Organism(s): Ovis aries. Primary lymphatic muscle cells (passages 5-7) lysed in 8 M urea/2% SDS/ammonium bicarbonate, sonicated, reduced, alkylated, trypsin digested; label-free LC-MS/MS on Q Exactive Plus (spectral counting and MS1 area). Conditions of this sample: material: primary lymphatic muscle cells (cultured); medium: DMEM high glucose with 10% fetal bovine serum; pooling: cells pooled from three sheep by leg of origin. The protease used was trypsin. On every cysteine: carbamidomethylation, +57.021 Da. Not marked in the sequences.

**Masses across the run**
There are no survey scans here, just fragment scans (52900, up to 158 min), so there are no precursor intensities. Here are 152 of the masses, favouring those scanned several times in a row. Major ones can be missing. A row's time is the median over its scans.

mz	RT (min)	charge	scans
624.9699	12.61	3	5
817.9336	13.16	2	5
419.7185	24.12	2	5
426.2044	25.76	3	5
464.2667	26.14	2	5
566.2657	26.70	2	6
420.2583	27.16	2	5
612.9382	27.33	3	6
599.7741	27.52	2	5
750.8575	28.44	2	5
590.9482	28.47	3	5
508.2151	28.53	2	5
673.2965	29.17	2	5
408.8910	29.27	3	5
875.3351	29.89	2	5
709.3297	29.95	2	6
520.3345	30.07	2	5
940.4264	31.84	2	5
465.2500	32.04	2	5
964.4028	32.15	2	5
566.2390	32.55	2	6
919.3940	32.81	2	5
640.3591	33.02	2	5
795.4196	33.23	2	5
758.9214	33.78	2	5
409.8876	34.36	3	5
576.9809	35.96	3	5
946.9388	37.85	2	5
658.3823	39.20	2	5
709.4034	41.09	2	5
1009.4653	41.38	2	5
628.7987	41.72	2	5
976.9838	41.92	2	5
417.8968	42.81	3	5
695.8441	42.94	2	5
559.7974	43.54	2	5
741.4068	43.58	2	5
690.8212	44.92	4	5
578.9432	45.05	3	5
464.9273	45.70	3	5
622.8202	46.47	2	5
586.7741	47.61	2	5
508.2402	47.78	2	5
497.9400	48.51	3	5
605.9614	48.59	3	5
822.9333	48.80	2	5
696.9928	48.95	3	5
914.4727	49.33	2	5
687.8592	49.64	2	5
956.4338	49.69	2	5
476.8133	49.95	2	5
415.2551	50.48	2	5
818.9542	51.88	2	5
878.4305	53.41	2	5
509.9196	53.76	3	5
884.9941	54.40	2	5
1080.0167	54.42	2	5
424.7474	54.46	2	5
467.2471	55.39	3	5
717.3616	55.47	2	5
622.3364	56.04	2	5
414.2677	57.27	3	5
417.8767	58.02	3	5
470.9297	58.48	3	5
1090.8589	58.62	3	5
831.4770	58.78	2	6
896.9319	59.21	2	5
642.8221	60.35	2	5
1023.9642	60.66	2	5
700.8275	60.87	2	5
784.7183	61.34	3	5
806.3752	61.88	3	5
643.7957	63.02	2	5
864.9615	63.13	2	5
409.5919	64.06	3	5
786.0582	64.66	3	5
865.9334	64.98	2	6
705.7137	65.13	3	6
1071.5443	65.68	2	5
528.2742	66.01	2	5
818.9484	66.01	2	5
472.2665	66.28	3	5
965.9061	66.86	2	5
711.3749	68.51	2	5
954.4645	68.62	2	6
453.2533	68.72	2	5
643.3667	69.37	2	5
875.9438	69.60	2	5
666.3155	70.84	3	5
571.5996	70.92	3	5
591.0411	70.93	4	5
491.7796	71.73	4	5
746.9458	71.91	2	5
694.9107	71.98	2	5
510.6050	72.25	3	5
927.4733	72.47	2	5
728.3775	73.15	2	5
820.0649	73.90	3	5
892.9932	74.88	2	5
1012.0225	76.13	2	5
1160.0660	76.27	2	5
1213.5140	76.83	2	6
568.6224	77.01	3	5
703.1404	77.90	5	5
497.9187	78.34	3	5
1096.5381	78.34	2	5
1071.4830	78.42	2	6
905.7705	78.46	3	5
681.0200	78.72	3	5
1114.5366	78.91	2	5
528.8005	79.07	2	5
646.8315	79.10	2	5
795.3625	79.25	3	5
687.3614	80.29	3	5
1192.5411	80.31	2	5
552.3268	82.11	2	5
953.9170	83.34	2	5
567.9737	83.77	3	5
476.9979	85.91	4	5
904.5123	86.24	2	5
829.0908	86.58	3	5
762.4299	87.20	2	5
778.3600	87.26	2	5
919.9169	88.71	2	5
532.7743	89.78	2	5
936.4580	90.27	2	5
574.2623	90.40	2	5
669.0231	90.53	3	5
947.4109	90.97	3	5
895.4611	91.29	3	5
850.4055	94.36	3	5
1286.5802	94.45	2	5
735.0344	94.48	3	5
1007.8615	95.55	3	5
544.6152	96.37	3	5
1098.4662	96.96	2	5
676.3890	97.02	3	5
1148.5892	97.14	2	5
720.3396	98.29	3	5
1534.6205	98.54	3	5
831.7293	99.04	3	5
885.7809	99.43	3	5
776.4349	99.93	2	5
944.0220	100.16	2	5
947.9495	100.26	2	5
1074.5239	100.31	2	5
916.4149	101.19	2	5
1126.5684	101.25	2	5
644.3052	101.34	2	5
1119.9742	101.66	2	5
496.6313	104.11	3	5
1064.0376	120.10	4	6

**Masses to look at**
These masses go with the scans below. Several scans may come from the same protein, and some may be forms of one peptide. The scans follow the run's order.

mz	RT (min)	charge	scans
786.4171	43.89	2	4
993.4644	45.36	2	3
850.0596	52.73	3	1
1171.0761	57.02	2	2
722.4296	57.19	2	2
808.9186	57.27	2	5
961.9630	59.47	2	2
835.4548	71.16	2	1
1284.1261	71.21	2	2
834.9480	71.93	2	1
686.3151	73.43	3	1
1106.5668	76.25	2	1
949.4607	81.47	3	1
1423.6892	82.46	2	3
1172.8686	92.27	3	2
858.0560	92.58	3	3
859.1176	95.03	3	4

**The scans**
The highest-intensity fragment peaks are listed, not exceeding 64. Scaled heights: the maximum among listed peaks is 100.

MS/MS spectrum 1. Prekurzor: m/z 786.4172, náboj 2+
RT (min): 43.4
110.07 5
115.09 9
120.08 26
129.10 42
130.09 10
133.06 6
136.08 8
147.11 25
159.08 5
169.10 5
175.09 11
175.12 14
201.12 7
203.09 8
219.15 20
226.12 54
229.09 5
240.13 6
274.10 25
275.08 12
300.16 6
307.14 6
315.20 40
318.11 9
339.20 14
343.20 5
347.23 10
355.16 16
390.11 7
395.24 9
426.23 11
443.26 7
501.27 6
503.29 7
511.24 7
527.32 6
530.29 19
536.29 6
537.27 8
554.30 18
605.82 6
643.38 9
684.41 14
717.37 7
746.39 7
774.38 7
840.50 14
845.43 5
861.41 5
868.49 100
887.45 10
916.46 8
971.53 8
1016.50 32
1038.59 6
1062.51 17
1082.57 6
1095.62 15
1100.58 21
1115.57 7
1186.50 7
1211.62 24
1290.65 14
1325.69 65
Top candidate: FVPQEMGVHTVTVK, 99%
Protein: Filamin B (FLNB, A0AC11BH15)
Ion assignments:
| m/z | ion |
|---|---|
| 110.07 | H immonium |
| 120.08 | F immonium |
| 129.10 | y1-H2O |
| 130.09 | y1-NH3 |
| 147.11 | y1 |
| 219.15 | a2 |
| 347.23 | y3 |
| 355.16 | internal PQE |
| 605.82 | y11-H2O^2 |
| 684.41 | y6 |
| 840.50 | y8 |
| 971.53 | y9 |
| 1082.57 | y10-H2O |
| 1100.58 | y10 |
| 1211.62 | y11-NH3 |
| 1325.69 | y12 |
Probable co-eluting peptide: MADCGGLPQISQPAK/2 at m/z 786.88, with b2 203.09, y3 315.20, b3 318.11, y4 443.26, y5 530.29, y6 643.38, y8 868.49, y11 1095.62

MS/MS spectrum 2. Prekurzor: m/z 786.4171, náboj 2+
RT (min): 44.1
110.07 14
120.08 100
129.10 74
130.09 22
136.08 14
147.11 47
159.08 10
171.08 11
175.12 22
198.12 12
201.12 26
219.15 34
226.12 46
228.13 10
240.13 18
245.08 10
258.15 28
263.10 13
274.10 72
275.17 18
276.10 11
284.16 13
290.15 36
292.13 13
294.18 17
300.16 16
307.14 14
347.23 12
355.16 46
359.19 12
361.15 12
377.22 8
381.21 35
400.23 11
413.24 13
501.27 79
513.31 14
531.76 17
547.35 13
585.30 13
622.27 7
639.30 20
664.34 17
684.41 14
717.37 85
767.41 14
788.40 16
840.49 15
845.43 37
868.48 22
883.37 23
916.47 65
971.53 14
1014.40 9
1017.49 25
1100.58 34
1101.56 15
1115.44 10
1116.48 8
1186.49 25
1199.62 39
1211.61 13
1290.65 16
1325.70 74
Same precursor as scan 1. The peaks in common include scan 1's y1, y3, y6, y8, y9, y10 and y12.
Top candidate: FVPQEMGVHTVTVK, 99%
Protein: Filamin B (FLNB, A0AC11BH15)
Ion assignments:
| m/z | ion |
|---|---|
| 110.07 | H immonium |
| 120.08 | F immonium |
| 129.10 | y1-H2O |
| 130.09 | y1-NH3 |
| 147.11 | y1 |
| 219.15 | a2 |
| 347.23 | y3 |
| 355.16 | internal PQE |
| 547.35 | y5 |
| 684.41 | y6 |
| 840.49 | y8 |
| 971.53 | y9 |
| 1100.58 | y10 |
| 1211.61 | y11-NH3 |
| 1325.70 | y12 |

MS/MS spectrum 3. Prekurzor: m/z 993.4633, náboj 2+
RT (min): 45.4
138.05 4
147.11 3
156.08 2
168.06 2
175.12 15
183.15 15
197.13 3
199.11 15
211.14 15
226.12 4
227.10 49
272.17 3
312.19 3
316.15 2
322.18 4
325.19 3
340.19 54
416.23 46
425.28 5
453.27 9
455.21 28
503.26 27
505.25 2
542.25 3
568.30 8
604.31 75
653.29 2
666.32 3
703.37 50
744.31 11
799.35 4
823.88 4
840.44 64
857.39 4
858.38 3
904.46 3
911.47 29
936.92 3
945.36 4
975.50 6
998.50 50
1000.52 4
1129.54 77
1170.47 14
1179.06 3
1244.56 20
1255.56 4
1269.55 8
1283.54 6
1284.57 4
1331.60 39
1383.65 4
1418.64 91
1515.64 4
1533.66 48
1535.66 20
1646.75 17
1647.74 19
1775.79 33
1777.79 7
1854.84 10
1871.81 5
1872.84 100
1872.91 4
Top candidate: IPEIDSSDMSAHVTSPSGR, 99%
Protein: Filamin B (FLNB, A0AC11BH15)
Ion assignments:
| m/z | ion |
|---|---|
| 175.12 | y1 |
| 183.15 | a2 |
| 199.11 | internal PE-CO |
| 211.14 | b2 |
| 227.10 | internal PE |
| 312.19 | a3 |
| 316.15 | internal IDS |
| 322.18 | b3-H2O |
| 340.19 | b3 |
| 416.23 | y4 |
| 425.28 | a4 |
| 453.27 | b4 |
| 455.21 | internal PEID |
| 503.26 | y5 |
| 542.25 | internal PEIDS |
| 568.30 | b5 |
| 604.31 | y6 |
| 703.37 | y7 |
| 823.88 | y16^2 |
| 840.44 | y8 |
| 857.39 | b8 |
| 911.47 | y9 |
| 936.92 | y18^2 |
| 998.50 | y10 |
| 1129.54 | y11 |
| 1244.56 | y12 |
| 1255.56 | a12 |
| 1283.54 | b12 |
| 1331.60 | y13 |
| 1418.64 | y14 |
| 1515.64 | y15-H2O |
| 1533.66 | y15 |
| 1646.75 | y16 |
| 1647.74 | y16 13C |
| 1775.79 | y17 |
| 1854.84 | y18-H2O |
| 1872.84 | y18 |

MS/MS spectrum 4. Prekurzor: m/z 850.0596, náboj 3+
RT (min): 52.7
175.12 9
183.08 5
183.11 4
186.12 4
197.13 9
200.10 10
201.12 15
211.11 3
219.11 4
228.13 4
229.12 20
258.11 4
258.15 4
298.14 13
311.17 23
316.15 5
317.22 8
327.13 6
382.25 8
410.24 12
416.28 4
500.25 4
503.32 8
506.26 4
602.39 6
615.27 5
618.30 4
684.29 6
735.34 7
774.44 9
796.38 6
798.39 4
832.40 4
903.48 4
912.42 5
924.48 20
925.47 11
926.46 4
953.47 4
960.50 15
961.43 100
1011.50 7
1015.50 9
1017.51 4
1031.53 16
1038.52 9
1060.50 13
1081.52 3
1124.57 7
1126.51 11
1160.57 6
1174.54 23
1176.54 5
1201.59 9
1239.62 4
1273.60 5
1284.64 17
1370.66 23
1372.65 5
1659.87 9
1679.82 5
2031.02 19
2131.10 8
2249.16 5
Top candidate: AQEPTHFTVDCTEAGEGDVSVGIK selected as M+1, 99%
Protein: Filamin B (FLNB, A0AC11BH15)
Ion assignments:
| m/z | ion |
|---|---|
| 183.08 | b2-NH3 |
| 200.10 | b2 |
| 258.11 | internal EAG |
| 298.14 | internal TVD-H2O |
| 316.15 | internal TVD |
| 317.22 | y3 |
| 416.28 | y4 |
| 503.32 | y5 |
| 602.39 | y6 |
| 774.44 | y8 |
| 903.48 | y9 |
| 912.42 | b8 |
| 960.50 | y10 |
| 1011.50 | b9 |
| 1031.53 | y11 |
| 1126.51 | b10 |
| 1160.57 | y12 |
| 1174.54 | y22^2 |

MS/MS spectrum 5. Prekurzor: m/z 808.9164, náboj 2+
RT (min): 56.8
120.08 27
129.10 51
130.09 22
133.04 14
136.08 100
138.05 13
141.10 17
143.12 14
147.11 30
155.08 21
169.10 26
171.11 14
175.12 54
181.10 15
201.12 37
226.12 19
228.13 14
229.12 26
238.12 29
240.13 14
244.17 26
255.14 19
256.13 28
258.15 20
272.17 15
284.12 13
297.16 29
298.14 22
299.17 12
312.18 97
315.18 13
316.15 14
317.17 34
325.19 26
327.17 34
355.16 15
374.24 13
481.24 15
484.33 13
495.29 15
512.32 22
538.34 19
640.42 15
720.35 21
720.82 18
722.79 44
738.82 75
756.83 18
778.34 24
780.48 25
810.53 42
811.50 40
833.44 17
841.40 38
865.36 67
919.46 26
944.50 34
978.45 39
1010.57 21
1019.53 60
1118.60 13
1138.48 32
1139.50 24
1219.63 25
Top candidate: APSAATVGSICDLNLK, 99%
Protein: Filamin B (FLNB, A0AC11BH15)
Ion assignments:
| m/z | ion |
|---|---|
| 129.10 | y1-H2O |
| 130.09 | y1-NH3 |
| 133.04 | C(cam) immonium |
| 141.10 | a2 |
| 147.11 | y1 |
| 169.10 | b2 |
| 228.13 | a3 |
| 238.12 | b3-H2O |
| 240.13 | internal TVG-H2O |
| 256.13 | b3 |
| 258.15 | internal TVG |
| 299.17 | a4 |
| 327.17 | b4 |
| 374.24 | y3 |
| 481.24 | b6-H2O |
| 1019.53 | y9 |
| 1118.60 | y10 |
| 1219.63 | y11 |

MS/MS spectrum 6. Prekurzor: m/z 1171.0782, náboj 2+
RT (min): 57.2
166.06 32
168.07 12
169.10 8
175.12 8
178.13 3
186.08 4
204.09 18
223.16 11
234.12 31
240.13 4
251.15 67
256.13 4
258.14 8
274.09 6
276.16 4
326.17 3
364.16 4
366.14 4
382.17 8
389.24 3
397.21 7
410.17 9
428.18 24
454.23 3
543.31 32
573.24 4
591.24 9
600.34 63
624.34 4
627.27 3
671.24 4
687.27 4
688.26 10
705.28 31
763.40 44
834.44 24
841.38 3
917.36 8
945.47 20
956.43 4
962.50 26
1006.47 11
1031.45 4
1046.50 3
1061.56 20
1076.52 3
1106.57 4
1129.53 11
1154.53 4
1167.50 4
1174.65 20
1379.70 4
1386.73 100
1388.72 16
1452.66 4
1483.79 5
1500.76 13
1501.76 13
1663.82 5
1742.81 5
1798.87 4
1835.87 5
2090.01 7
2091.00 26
Top candidate: IHPASGDYNPDLVQAYGPGLEK, 99%
Protein: Filamin B (FLNB, A0AC11BH15)
Ion assignments:
| m/z | ion |
|---|---|
| 169.10 | internal PA |
| 223.16 | a2 |
| 251.15 | b2 |
| 256.13 | internal PAS |
| 258.14 | y2-H2O |
| 276.16 | y2 |
| 326.17 | internal PDL |
| 389.24 | y3 |
| 397.21 | internal PGLE |
| 428.18 | internal PASGD |
| 543.31 | y5 |
| 591.24 | internal PASGDY |
| 600.34 | y6 |
| 624.34 | internal PDLVQA |
| 763.40 | y7 |
| 834.44 | y8 |
| 841.38 | b8 |
| 945.47 | y9-NH3 |
| 962.50 | y9 |
| 1061.56 | y10 |
| 1167.50 | b11 |
| 1174.65 | y11 |
| 1386.73 | y13 |
| 1500.76 | y14 |
| 1501.76 | y14 13C |
| 1663.82 | y15 |
| 1835.87 | y17 |
| 2091.00 | y20 |

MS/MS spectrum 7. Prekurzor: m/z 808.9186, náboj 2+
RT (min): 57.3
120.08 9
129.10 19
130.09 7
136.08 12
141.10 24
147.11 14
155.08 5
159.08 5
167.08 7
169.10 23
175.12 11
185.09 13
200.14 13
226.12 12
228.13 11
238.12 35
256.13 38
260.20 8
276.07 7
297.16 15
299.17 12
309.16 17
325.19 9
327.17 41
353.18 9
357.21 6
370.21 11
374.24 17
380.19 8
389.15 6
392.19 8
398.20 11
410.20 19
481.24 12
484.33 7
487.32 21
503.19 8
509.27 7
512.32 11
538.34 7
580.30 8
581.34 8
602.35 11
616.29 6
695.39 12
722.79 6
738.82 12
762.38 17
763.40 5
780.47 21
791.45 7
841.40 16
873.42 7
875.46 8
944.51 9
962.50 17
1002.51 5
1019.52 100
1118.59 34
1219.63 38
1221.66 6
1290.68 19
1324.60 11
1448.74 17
Same precursor as scan 5 and at about the same time. Recurring here: scan 5's b2, b3, b4, y1, y3, y9, y10 and y11.
Top candidate: APSAATVGSICDLNLK, 99%
Protein: Filamin B (FLNB, A0AC11BH15)
Ion assignments:
| m/z | ion |
|---|---|
| 129.10 | y1-H2O |
| 130.09 | y1-NH3 |
| 141.10 | a2 |
| 147.11 | y1 |
| 159.08 | internal SA |
| 167.08 | internal PS-H2O |
| 169.10 | b2 |
| 185.09 | internal PS |
| 228.13 | a3 |
| 238.12 | b3-H2O |
| 256.13 | b3 |
| 260.20 | y2 |
| 276.07 | internal CD |
| 299.17 | a4 |
| 309.16 | b4-H2O |
| 327.17 | b4 |
| 357.21 | y3-NH3 |
| 370.21 | a5 |
| 374.24 | y3 |
| 380.19 | b5-H2O |
| 389.15 | internal ICD |
| 398.20 | b5 |
| 481.24 | b6-H2O |
| 487.32 | y4 |
| 503.19 | internal CDLN |
| 602.35 | y5 |
| 762.38 | y6 |
| 875.46 | y7 |
| 962.50 | y8 |
| 1019.52 | y9 |
| 1118.59 | y10 |
| 1219.63 | y11 |
| 1290.68 | y12 |
| 1448.74 | y14 |

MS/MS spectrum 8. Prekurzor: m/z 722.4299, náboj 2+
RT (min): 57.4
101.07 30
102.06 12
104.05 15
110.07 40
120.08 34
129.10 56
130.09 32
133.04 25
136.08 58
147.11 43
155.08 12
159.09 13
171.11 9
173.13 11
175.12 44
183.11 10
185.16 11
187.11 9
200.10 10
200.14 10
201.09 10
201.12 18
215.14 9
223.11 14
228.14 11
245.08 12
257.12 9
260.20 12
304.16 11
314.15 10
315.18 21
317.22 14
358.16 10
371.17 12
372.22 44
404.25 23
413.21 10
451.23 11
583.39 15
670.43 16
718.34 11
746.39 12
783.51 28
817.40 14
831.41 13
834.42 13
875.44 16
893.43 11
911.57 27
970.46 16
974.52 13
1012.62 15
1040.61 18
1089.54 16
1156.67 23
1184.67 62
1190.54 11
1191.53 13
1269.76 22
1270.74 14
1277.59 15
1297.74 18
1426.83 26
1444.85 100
Top candidate: RLTVLSLQESGLK, 99%
Protein: Filamin B (FLNB, A0AC11BH15)
Ion assignments:
| m/z | ion |
|---|---|
| 101.07 | Q immonium |
| 102.06 | E immonium |
| 129.10 | y1-H2O |
| 130.09 | y1-NH3 |
| 147.11 | y1 |
| 260.20 | y2 |
| 317.22 | y3 |
| 404.25 | y4 |
| 583.39 | b5 |
| 670.43 | b6 |
| 783.51 | b7 |
| 911.57 | b8 |
| 1012.62 | a9 |
| 1040.61 | b9 |
| 1156.67 | y11-H2O |
| 1184.67 | b11 |
| 1269.76 | y12-H2O |
| 1270.74 | y12-NH3 |
| 1297.74 | b12 |
Probable co-eluting peptide: NAQAIEDMVGYAQETQHEK/3 at m/z 721.34, with b3 314.15, y3 413.21, y8 970.46, y10 1190.54

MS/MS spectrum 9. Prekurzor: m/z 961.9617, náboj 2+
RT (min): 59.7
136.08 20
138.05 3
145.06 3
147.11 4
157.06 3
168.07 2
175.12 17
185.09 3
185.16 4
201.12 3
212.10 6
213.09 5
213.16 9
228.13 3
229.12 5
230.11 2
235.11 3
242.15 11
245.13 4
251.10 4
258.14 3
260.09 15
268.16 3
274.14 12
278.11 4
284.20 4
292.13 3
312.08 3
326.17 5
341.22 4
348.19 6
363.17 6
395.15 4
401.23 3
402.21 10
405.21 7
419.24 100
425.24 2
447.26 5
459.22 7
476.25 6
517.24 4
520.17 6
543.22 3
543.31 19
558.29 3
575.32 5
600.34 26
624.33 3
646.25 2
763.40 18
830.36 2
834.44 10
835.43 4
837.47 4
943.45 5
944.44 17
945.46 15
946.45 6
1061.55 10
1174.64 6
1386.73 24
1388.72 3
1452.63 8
Relative to scan 6, the neutral mass is about 418.23 Da lighter. Recurring here: that scan's y5, y6, y7, y8, y10, y11 and y13.
Top candidate: SGDYNPDLVQAYGPGLEK, 99%
Protein: Filamin B (FLNB, A0AC11BH15)
Ion assignments:
| m/z | ion |
|---|---|
| 136.08 | Y immonium |
| 145.06 | b2 |
| 147.11 | y1 |
| 212.10 | internal GPG |
| 258.14 | y2-H2O |
| 260.09 | b3 |
| 268.16 | internal PGL |
| 292.13 | internal AYG |
| 341.22 | internal LVQ |
| 363.17 | internal QAY |
| 425.24 | internal PDLV |
| 520.17 | b5-NH3 |
| 543.31 | y5 |
| 600.34 | y6 |
| 624.33 | internal PDLVQA |
| 763.40 | y7 |
| 834.44 | y8 |
| 945.46 | y9-NH3 |
| 1061.55 | y10 |
| 1174.64 | y11 |
| 1386.73 | y13 |

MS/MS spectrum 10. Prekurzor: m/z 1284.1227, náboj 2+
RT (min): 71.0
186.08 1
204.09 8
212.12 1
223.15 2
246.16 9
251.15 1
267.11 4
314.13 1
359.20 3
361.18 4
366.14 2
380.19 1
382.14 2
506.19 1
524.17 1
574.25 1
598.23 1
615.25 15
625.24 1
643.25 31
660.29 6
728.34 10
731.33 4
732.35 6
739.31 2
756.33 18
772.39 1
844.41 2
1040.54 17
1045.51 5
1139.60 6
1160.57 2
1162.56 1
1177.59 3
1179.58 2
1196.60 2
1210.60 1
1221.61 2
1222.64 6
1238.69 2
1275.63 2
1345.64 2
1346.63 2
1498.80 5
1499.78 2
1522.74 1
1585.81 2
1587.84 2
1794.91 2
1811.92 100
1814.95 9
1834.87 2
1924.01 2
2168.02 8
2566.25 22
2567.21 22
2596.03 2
Top candidate: FNDEHIPESPYVVPVIAPSDDAR, 99%
Protein: Filamin B (FLNB, A0AC11BH15)
Ion assignments:
| m/z | ion |
|---|---|
| 223.15 | internal HI-CO |
| 246.16 | y2 |
| 251.15 | internal HI |
| 267.11 | internal EH |
| 314.13 | internal PES |
| 361.18 | y3 |
| 380.19 | internal EHI |
| 382.14 | internal DEH |
| 506.19 | b4 |
| 574.25 | internal PESPY |
| 615.25 | a5 |
| 625.24 | b5-H2O |
| 643.25 | b5 |
| 660.29 | y6 |
| 728.34 | a6 |
| 731.33 | y7 |
| 739.31 | b6-NH3 |
| 756.33 | b6 |
| 844.41 | y8 |
| 1040.54 | y10 |
| 1139.60 | y11 |
| 1210.60 | y22^2 |
| 1238.69 | y12 |
| 1275.63 | prec-NH3^2 |
| 1498.80 | y14 |
| 1585.81 | y15 |
| 1794.91 | y17-NH3 |
| 1811.92 | y17 |

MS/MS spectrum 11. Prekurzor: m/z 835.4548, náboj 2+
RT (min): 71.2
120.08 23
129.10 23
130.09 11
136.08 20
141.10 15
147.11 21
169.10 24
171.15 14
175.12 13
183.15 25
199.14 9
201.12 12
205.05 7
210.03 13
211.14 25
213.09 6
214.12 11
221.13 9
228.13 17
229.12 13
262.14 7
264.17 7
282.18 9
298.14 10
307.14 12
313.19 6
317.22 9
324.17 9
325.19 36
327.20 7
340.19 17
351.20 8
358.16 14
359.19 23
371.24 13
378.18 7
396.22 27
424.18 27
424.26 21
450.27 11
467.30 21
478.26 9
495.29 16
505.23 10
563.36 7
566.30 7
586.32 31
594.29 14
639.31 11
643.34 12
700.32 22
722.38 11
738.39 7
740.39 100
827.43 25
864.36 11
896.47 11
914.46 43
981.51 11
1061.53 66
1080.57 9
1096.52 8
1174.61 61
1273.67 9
Top candidate: APLNVLFSSPGPGDAVK selected as M+1, 99%
Protein: Filamin B (FLNB, A0AC11BH15)
Ion assignments:
| m/z | ion |
|---|---|
| 120.08 | F immonium |
| 129.10 | y1-H2O |
| 130.09 | y1-NH3 |
| 141.10 | a2 |
| 147.11 | y1 |
| 169.10 | b2 |
| 183.15 | internal PL-CO |
| 211.14 | internal PL |
| 214.12 | internal NV |
| 228.13 | internal LN |
| 264.17 | b3-H2O |
| 282.18 | b3 |
| 317.22 | y3 |
| 325.19 | internal PLN |
| 327.20 | internal LNV |
| 396.22 | b4 |
| 424.18 | internal PGPGD |
| 424.26 | internal PLNV |
| 467.30 | a5 |
| 478.26 | b5-NH3 |
| 495.29 | b5 |
| 586.32 | y6 |
| 643.34 | y7 |
| 722.38 | y8-H2O |
| 740.39 | y8 |
| 827.43 | y9 |
| 914.46 | y10 |
| 1061.53 | y11 |
| 1174.61 | y12 |
| 1273.67 | y13 |

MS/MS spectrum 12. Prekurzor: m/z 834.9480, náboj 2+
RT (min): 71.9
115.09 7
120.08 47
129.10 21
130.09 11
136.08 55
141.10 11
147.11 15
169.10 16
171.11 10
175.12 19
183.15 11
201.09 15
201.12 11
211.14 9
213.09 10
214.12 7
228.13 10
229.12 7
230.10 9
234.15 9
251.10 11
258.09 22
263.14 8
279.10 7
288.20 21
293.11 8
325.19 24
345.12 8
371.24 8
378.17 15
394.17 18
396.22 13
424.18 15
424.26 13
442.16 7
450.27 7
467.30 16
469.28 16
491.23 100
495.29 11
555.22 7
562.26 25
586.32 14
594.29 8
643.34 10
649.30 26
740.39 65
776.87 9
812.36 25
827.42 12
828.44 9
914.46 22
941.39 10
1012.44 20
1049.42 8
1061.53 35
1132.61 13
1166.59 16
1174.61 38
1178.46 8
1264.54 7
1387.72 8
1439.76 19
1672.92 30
Top candidate: APLNVLFSSPGPGDAVK, 99%
Protein: Filamin B (FLNB, A0AC11BH15)
Ion assignments:
| m/z | ion |
|---|---|
| 120.08 | F immonium |
| 129.10 | y1-H2O |
| 130.09 | y1-NH3 |
| 141.10 | a2 |
| 147.11 | y1 |
| 169.10 | b2 |
| 325.19 | internal PLN |
| 396.22 | b4 |
| 424.18 | internal PGPGD |
| 424.26 | internal PLNV |
| 467.30 | a5 |
| 495.29 | b5 |
| 586.32 | y6 |
| 643.34 | y7 |
| 740.39 | y8 |
| 827.42 | y9 |
| 914.46 | y10 |
| 1061.53 | y11 |
| 1174.61 | y12 |
| 1387.72 | y14 |

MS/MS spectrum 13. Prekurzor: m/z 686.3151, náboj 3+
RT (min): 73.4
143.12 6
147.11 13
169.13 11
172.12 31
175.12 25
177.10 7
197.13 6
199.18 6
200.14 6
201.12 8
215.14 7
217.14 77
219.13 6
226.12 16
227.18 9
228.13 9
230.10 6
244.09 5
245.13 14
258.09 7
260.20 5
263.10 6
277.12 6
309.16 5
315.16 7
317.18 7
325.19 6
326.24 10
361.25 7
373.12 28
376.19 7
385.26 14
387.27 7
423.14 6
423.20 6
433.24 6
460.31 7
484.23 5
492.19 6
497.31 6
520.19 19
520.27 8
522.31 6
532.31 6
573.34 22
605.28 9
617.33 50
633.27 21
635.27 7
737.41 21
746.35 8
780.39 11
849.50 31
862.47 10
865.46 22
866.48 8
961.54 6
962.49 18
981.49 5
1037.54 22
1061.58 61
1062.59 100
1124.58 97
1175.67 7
Top candidate: GFQDGVYAFEYYPSTQGK, 90%
Protein: Filamin B (FLNB, A0AC11BH15)
Ion assignments:
| m/z | ion |
|---|---|
| 147.11 | y1 |
| 177.10 | a2 |
| 309.16 | y6^2 |
| 315.16 | y3-NH3 |
| 433.24 | y4 |
| 520.27 | y5 |
| 617.33 | y6 |
| 780.39 | y7 |

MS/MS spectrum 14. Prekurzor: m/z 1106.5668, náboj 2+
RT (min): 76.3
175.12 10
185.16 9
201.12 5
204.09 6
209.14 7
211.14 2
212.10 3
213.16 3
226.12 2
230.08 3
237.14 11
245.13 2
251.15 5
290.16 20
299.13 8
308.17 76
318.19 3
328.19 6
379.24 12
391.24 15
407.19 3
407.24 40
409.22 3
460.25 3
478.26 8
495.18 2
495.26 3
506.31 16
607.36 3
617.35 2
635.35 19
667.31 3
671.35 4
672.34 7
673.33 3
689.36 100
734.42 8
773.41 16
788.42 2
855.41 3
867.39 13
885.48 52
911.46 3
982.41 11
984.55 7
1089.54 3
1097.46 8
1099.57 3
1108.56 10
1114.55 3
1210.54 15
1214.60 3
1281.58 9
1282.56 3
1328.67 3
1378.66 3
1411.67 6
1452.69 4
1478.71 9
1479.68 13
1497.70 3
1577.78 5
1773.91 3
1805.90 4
Top candidate: GLHVVEVTYDDVPVPNSPFK, 99%
Protein: Filamin B (FLNB, A0AC11BH15)
Ion assignments:
| m/z | ion |
|---|---|
| 201.12 | internal VT |
| 209.14 | internal HV-CO |
| 212.10 | internal PN |
| 237.14 | internal HV |
| 251.15 | internal LH |
| 290.16 | b3-H2O |
| 299.13 | internal PNS |
| 308.17 | b3 |
| 328.19 | internal VVE |
| 379.24 | a4 |
| 391.24 | y3 |
| 407.24 | b4 |
| 460.25 | y4-H2O |
| 478.26 | y4 |
| 495.18 | internal TYDD |
| 495.26 | internal PVPNS |
| 506.31 | b5 |
| 607.36 | a6 |
| 617.35 | b6-H2O |
| 635.35 | b6 |
| 671.35 | y6-H2O |
| 672.34 | y6-NH3 |
| 689.36 | y6 |
| 734.42 | b7 |
| 885.48 | y8 |
| 911.46 | b17^2 |
| 984.55 | y9 |
| 1099.57 | y10 |
| 1214.60 | y11 |
| 1478.71 | y13 |
| 1577.78 | y14 |
| 1805.90 | y16 |

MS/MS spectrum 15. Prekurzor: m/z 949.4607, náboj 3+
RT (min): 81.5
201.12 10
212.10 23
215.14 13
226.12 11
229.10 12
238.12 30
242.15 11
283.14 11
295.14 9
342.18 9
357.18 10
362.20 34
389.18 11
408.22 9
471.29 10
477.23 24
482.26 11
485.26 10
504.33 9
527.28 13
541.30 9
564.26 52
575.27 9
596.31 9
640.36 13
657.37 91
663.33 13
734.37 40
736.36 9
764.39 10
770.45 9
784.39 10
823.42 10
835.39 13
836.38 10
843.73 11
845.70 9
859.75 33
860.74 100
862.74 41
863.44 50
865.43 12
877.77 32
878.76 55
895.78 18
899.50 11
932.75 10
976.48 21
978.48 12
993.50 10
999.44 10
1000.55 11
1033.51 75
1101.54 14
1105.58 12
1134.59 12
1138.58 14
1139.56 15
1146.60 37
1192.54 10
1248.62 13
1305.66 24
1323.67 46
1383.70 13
Top candidate: VGEAGLLSVDCSEAGPGTLGLEAVSDSGAK, 90%
Protein: Filamin B (FLNB, A0AC11BH15)
Ion assignments:
| m/z | ion |
|---|---|
| 201.12 | y2-NH3 |
| 212.10 | internal GPG |
| 226.12 | internal AGP |
| 242.15 | internal AGL |
| 283.14 | internal AGPG |
| 357.18 | b4 |
| 362.20 | y4 |
| 477.23 | y5 |
| 527.28 | b6 |
| 564.26 | y6 |
| 663.33 | y7 |
| 734.37 | y8 |
| 1033.51 | y11 |
| 1146.60 | y12 |
| 1383.70 | y15-H2O |

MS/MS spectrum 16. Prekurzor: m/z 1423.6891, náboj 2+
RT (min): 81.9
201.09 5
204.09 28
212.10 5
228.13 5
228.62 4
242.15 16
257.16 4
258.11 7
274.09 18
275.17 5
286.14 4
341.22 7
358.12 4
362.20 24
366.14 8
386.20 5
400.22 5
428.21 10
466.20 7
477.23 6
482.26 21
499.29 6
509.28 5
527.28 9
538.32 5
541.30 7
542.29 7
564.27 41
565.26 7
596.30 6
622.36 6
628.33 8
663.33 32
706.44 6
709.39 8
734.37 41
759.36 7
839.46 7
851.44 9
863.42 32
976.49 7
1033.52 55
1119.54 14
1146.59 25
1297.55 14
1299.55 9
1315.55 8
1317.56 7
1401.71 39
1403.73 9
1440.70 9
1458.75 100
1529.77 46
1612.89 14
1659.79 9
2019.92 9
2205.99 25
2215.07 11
Same neutral mass as scan 15, in a different charge state and at about the same time. The peaks in common include scan 15's b6, y4, y5, y6, y7, y8, y11 and y12.
Top candidate: VGEAGLLSVDCSEAGPGTLGLEAVSDSGAK, 99%
Protein: Filamin B (FLNB, A0AC11BH15)
Ion assignments:
| m/z | ion |
|---|---|
| 201.09 | internal EA |
| 212.10 | internal GPG |
| 242.15 | internal AGL |
| 257.16 | y3-H2O |
| 258.11 | internal GEA |
| 275.17 | y3 |
| 286.14 | b3 |
| 362.20 | y4 |
| 477.23 | y5 |
| 499.29 | a6 |
| 509.28 | b6-H2O |
| 527.28 | b6 |
| 564.27 | y6 |
| 622.36 | b7-H2O |
| 663.33 | y7 |
| 709.39 | b8-H2O |
| 734.37 | y8 |
| 863.42 | y9 |
| 976.49 | y10 |
| 1033.52 | y11 |
| 1146.59 | y12 |
| 1401.71 | y15 |
| 1458.75 | y16 |
| 1529.77 | y17 |

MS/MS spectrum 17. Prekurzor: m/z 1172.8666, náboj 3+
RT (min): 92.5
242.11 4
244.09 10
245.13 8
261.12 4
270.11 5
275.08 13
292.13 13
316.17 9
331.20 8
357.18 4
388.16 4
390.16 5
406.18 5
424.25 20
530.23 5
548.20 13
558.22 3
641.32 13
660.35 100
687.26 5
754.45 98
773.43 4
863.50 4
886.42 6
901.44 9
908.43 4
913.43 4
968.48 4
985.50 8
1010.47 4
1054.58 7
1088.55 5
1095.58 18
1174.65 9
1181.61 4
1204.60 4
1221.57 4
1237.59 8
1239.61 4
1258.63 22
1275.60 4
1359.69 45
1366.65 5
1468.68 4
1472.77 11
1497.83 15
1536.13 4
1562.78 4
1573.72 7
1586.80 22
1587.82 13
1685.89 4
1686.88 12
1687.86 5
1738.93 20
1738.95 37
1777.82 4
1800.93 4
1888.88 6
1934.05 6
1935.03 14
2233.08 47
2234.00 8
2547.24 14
Top candidate: DGSCSAEYVPFAPGDYDVNITYGGAHIPGSPFR, 90%
Protein: Filamin B (FLNB, A0AC11BH15)
Ion assignments:
| m/z | ion |
|---|---|
| 242.11 | internal PGS |
| 245.13 | y4-NH3^2 |
| 270.11 | internal PGD |
| 316.17 | internal PFA |
| 548.20 | internal PGDYD |
| 660.35 | y6 |
| 773.43 | y7 |
| 1095.58 | y11 |
| 1258.63 | y12 |
| 1359.69 | y13 |
| 1472.77 | y14 |
| 1586.80 | y15 |
| 1685.89 | y16 |
| 1800.93 | y17 |
| 2233.08 | y21 |

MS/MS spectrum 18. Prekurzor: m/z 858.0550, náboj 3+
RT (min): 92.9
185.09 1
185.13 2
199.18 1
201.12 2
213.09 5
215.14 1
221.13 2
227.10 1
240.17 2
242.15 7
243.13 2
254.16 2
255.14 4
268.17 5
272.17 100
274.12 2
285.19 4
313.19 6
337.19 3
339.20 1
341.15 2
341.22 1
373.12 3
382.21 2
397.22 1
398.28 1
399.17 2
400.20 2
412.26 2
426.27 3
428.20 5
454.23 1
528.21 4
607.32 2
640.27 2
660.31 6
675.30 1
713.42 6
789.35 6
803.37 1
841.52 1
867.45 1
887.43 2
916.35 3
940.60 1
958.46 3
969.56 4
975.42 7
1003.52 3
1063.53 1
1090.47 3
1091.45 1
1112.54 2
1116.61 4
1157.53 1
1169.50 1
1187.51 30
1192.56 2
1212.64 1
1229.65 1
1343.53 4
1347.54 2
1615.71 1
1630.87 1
Top candidate: ALGALVDSCAPGLCPDWESWDPR, 99%
Protein: Filamin B (FLNB, A0AC11BH15)
Ion assignments:
| m/z | ion |
|---|---|
| 185.09 | internal PD-CO |
| 185.13 | b2 |
| 213.09 | internal PD |
| 242.15 | b3 |
| 254.16 | y2-H2O |
| 255.14 | y2-NH3 |
| 268.17 | internal PGL |
| 272.17 | y2 |
| 274.12 | internal LC |
| 285.19 | a4 |
| 313.19 | b4 |
| 339.20 | internal APGL |
| 341.22 | internal GALV |
| 373.12 | internal CPD |
| 398.28 | a5 |
| 399.17 | internal PDW |
| 426.27 | b5 |
| 428.20 | internal PGLC |
| 528.21 | internal PDWE |
| 640.27 | internal PGLCPD |
| 660.31 | y5 |
| 789.35 | y6 |
| 887.43 | b9 |
| 958.46 | b10 |
| 975.42 | y7 |
| 1090.47 | y8 |
| 1112.54 | b12 |
| 1169.50 | y9-H2O |
| 1187.51 | y9 |
| 1347.54 | y10 |

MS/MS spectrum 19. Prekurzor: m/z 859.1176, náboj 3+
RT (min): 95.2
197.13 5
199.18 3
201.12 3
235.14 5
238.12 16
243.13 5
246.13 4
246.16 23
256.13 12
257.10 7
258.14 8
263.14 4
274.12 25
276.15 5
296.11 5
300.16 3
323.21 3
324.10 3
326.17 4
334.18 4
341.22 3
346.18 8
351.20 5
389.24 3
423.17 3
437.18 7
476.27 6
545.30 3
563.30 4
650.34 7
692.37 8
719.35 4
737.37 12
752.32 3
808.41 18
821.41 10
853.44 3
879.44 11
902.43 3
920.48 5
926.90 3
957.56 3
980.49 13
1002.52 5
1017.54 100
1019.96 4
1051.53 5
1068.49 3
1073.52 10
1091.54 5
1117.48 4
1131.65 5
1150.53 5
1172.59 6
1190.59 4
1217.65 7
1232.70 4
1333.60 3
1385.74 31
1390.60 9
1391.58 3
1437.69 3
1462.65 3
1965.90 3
Top candidate: VTASGPGLSTYGVPASLPVEFAIDAR, 90%
Protein: Filamin B (FLNB, A0AC11BH15)
Ion assignments:
| m/z | ion |
|---|---|
| 197.13 | internal VP |
| 201.12 | b2 |
| 238.12 | internal PAS-H2O |
| 246.16 | y2 |
| 256.13 | internal PAS |
| 258.14 | internal GLS |
| 300.16 | internal AID |
| 326.17 | internal PVE |
| 545.30 | y5 |
| 692.37 | y6 |
| 821.41 | y7 |
| 853.44 | prec-NH3^3 |
| 920.48 | y8 |
| 1017.54 | y9 |
| 1073.52 | b12-H2O |
| 1091.54 | b12 |
| 1172.59 | b13-H2O |
| 1190.59 | b13 |
| 1217.65 | y11 |
| 1385.74 | y13 |

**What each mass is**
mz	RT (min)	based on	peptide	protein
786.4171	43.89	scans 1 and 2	FVPQEMGVHTVTVK	FLNB
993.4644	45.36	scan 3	IPEIDSSDMSAHVTSPSGR	FLNB
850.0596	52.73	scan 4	AQEPTHFTVDCTEAGEGDVSVGIK selected as M+1	FLNB
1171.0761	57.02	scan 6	IHPASGDYNPDLVQAYGPGLEK	FLNB
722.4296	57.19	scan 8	RLTVLSLQESGLK	FLNB
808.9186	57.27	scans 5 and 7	APSAATVGSICDLNLK	FLNB
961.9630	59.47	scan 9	SGDYNPDLVQAYGPGLEK	FLNB
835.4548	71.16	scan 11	APLNVLFSSPGPGDAVK selected as M+1	FLNB
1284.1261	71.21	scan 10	FNDEHIPESPYVVPVIAPSDDAR	FLNB
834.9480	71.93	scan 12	APLNVLFSSPGPGDAVK	FLNB
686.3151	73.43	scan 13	GFQDGVYAFEYYPSTQGK	FLNB
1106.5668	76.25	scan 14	GLHVVEVTYDDVPVPNSPFK	FLNB
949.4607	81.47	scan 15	VGEAGLLSVDCSEAGPGTLGLEAVSDSGAK	FLNB
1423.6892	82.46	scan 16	VGEAGLLSVDCSEAGPGTLGLEAVSDSGAK	FLNB
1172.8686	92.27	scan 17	DGSCSAEYVPFAPGDYDVNITYGGAHIPGSPFR	FLNB
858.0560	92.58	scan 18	ALGALVDSCAPGLCPDWESWDPR	FLNB
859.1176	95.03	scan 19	VTASGPGLSTYGVPASLPVEFAIDAR	FLNB

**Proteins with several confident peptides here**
- Scans 1, 2, 3, 4, 5, 6, 7, 8, 9, 10, 11, 12, 13, 14, 15, 16, 17, 18 and 19: 15 peptides of Filamin B (FLNB, A0AC11BH15). These scans cover residues 170-192, 505-522, 636-657, 759-782, 878-894, 1148-1177, 1300-1319, 1380-1412, 1551-1576, 2136-2170, 2188-2201 and 2297-2332 of its 2633 residues.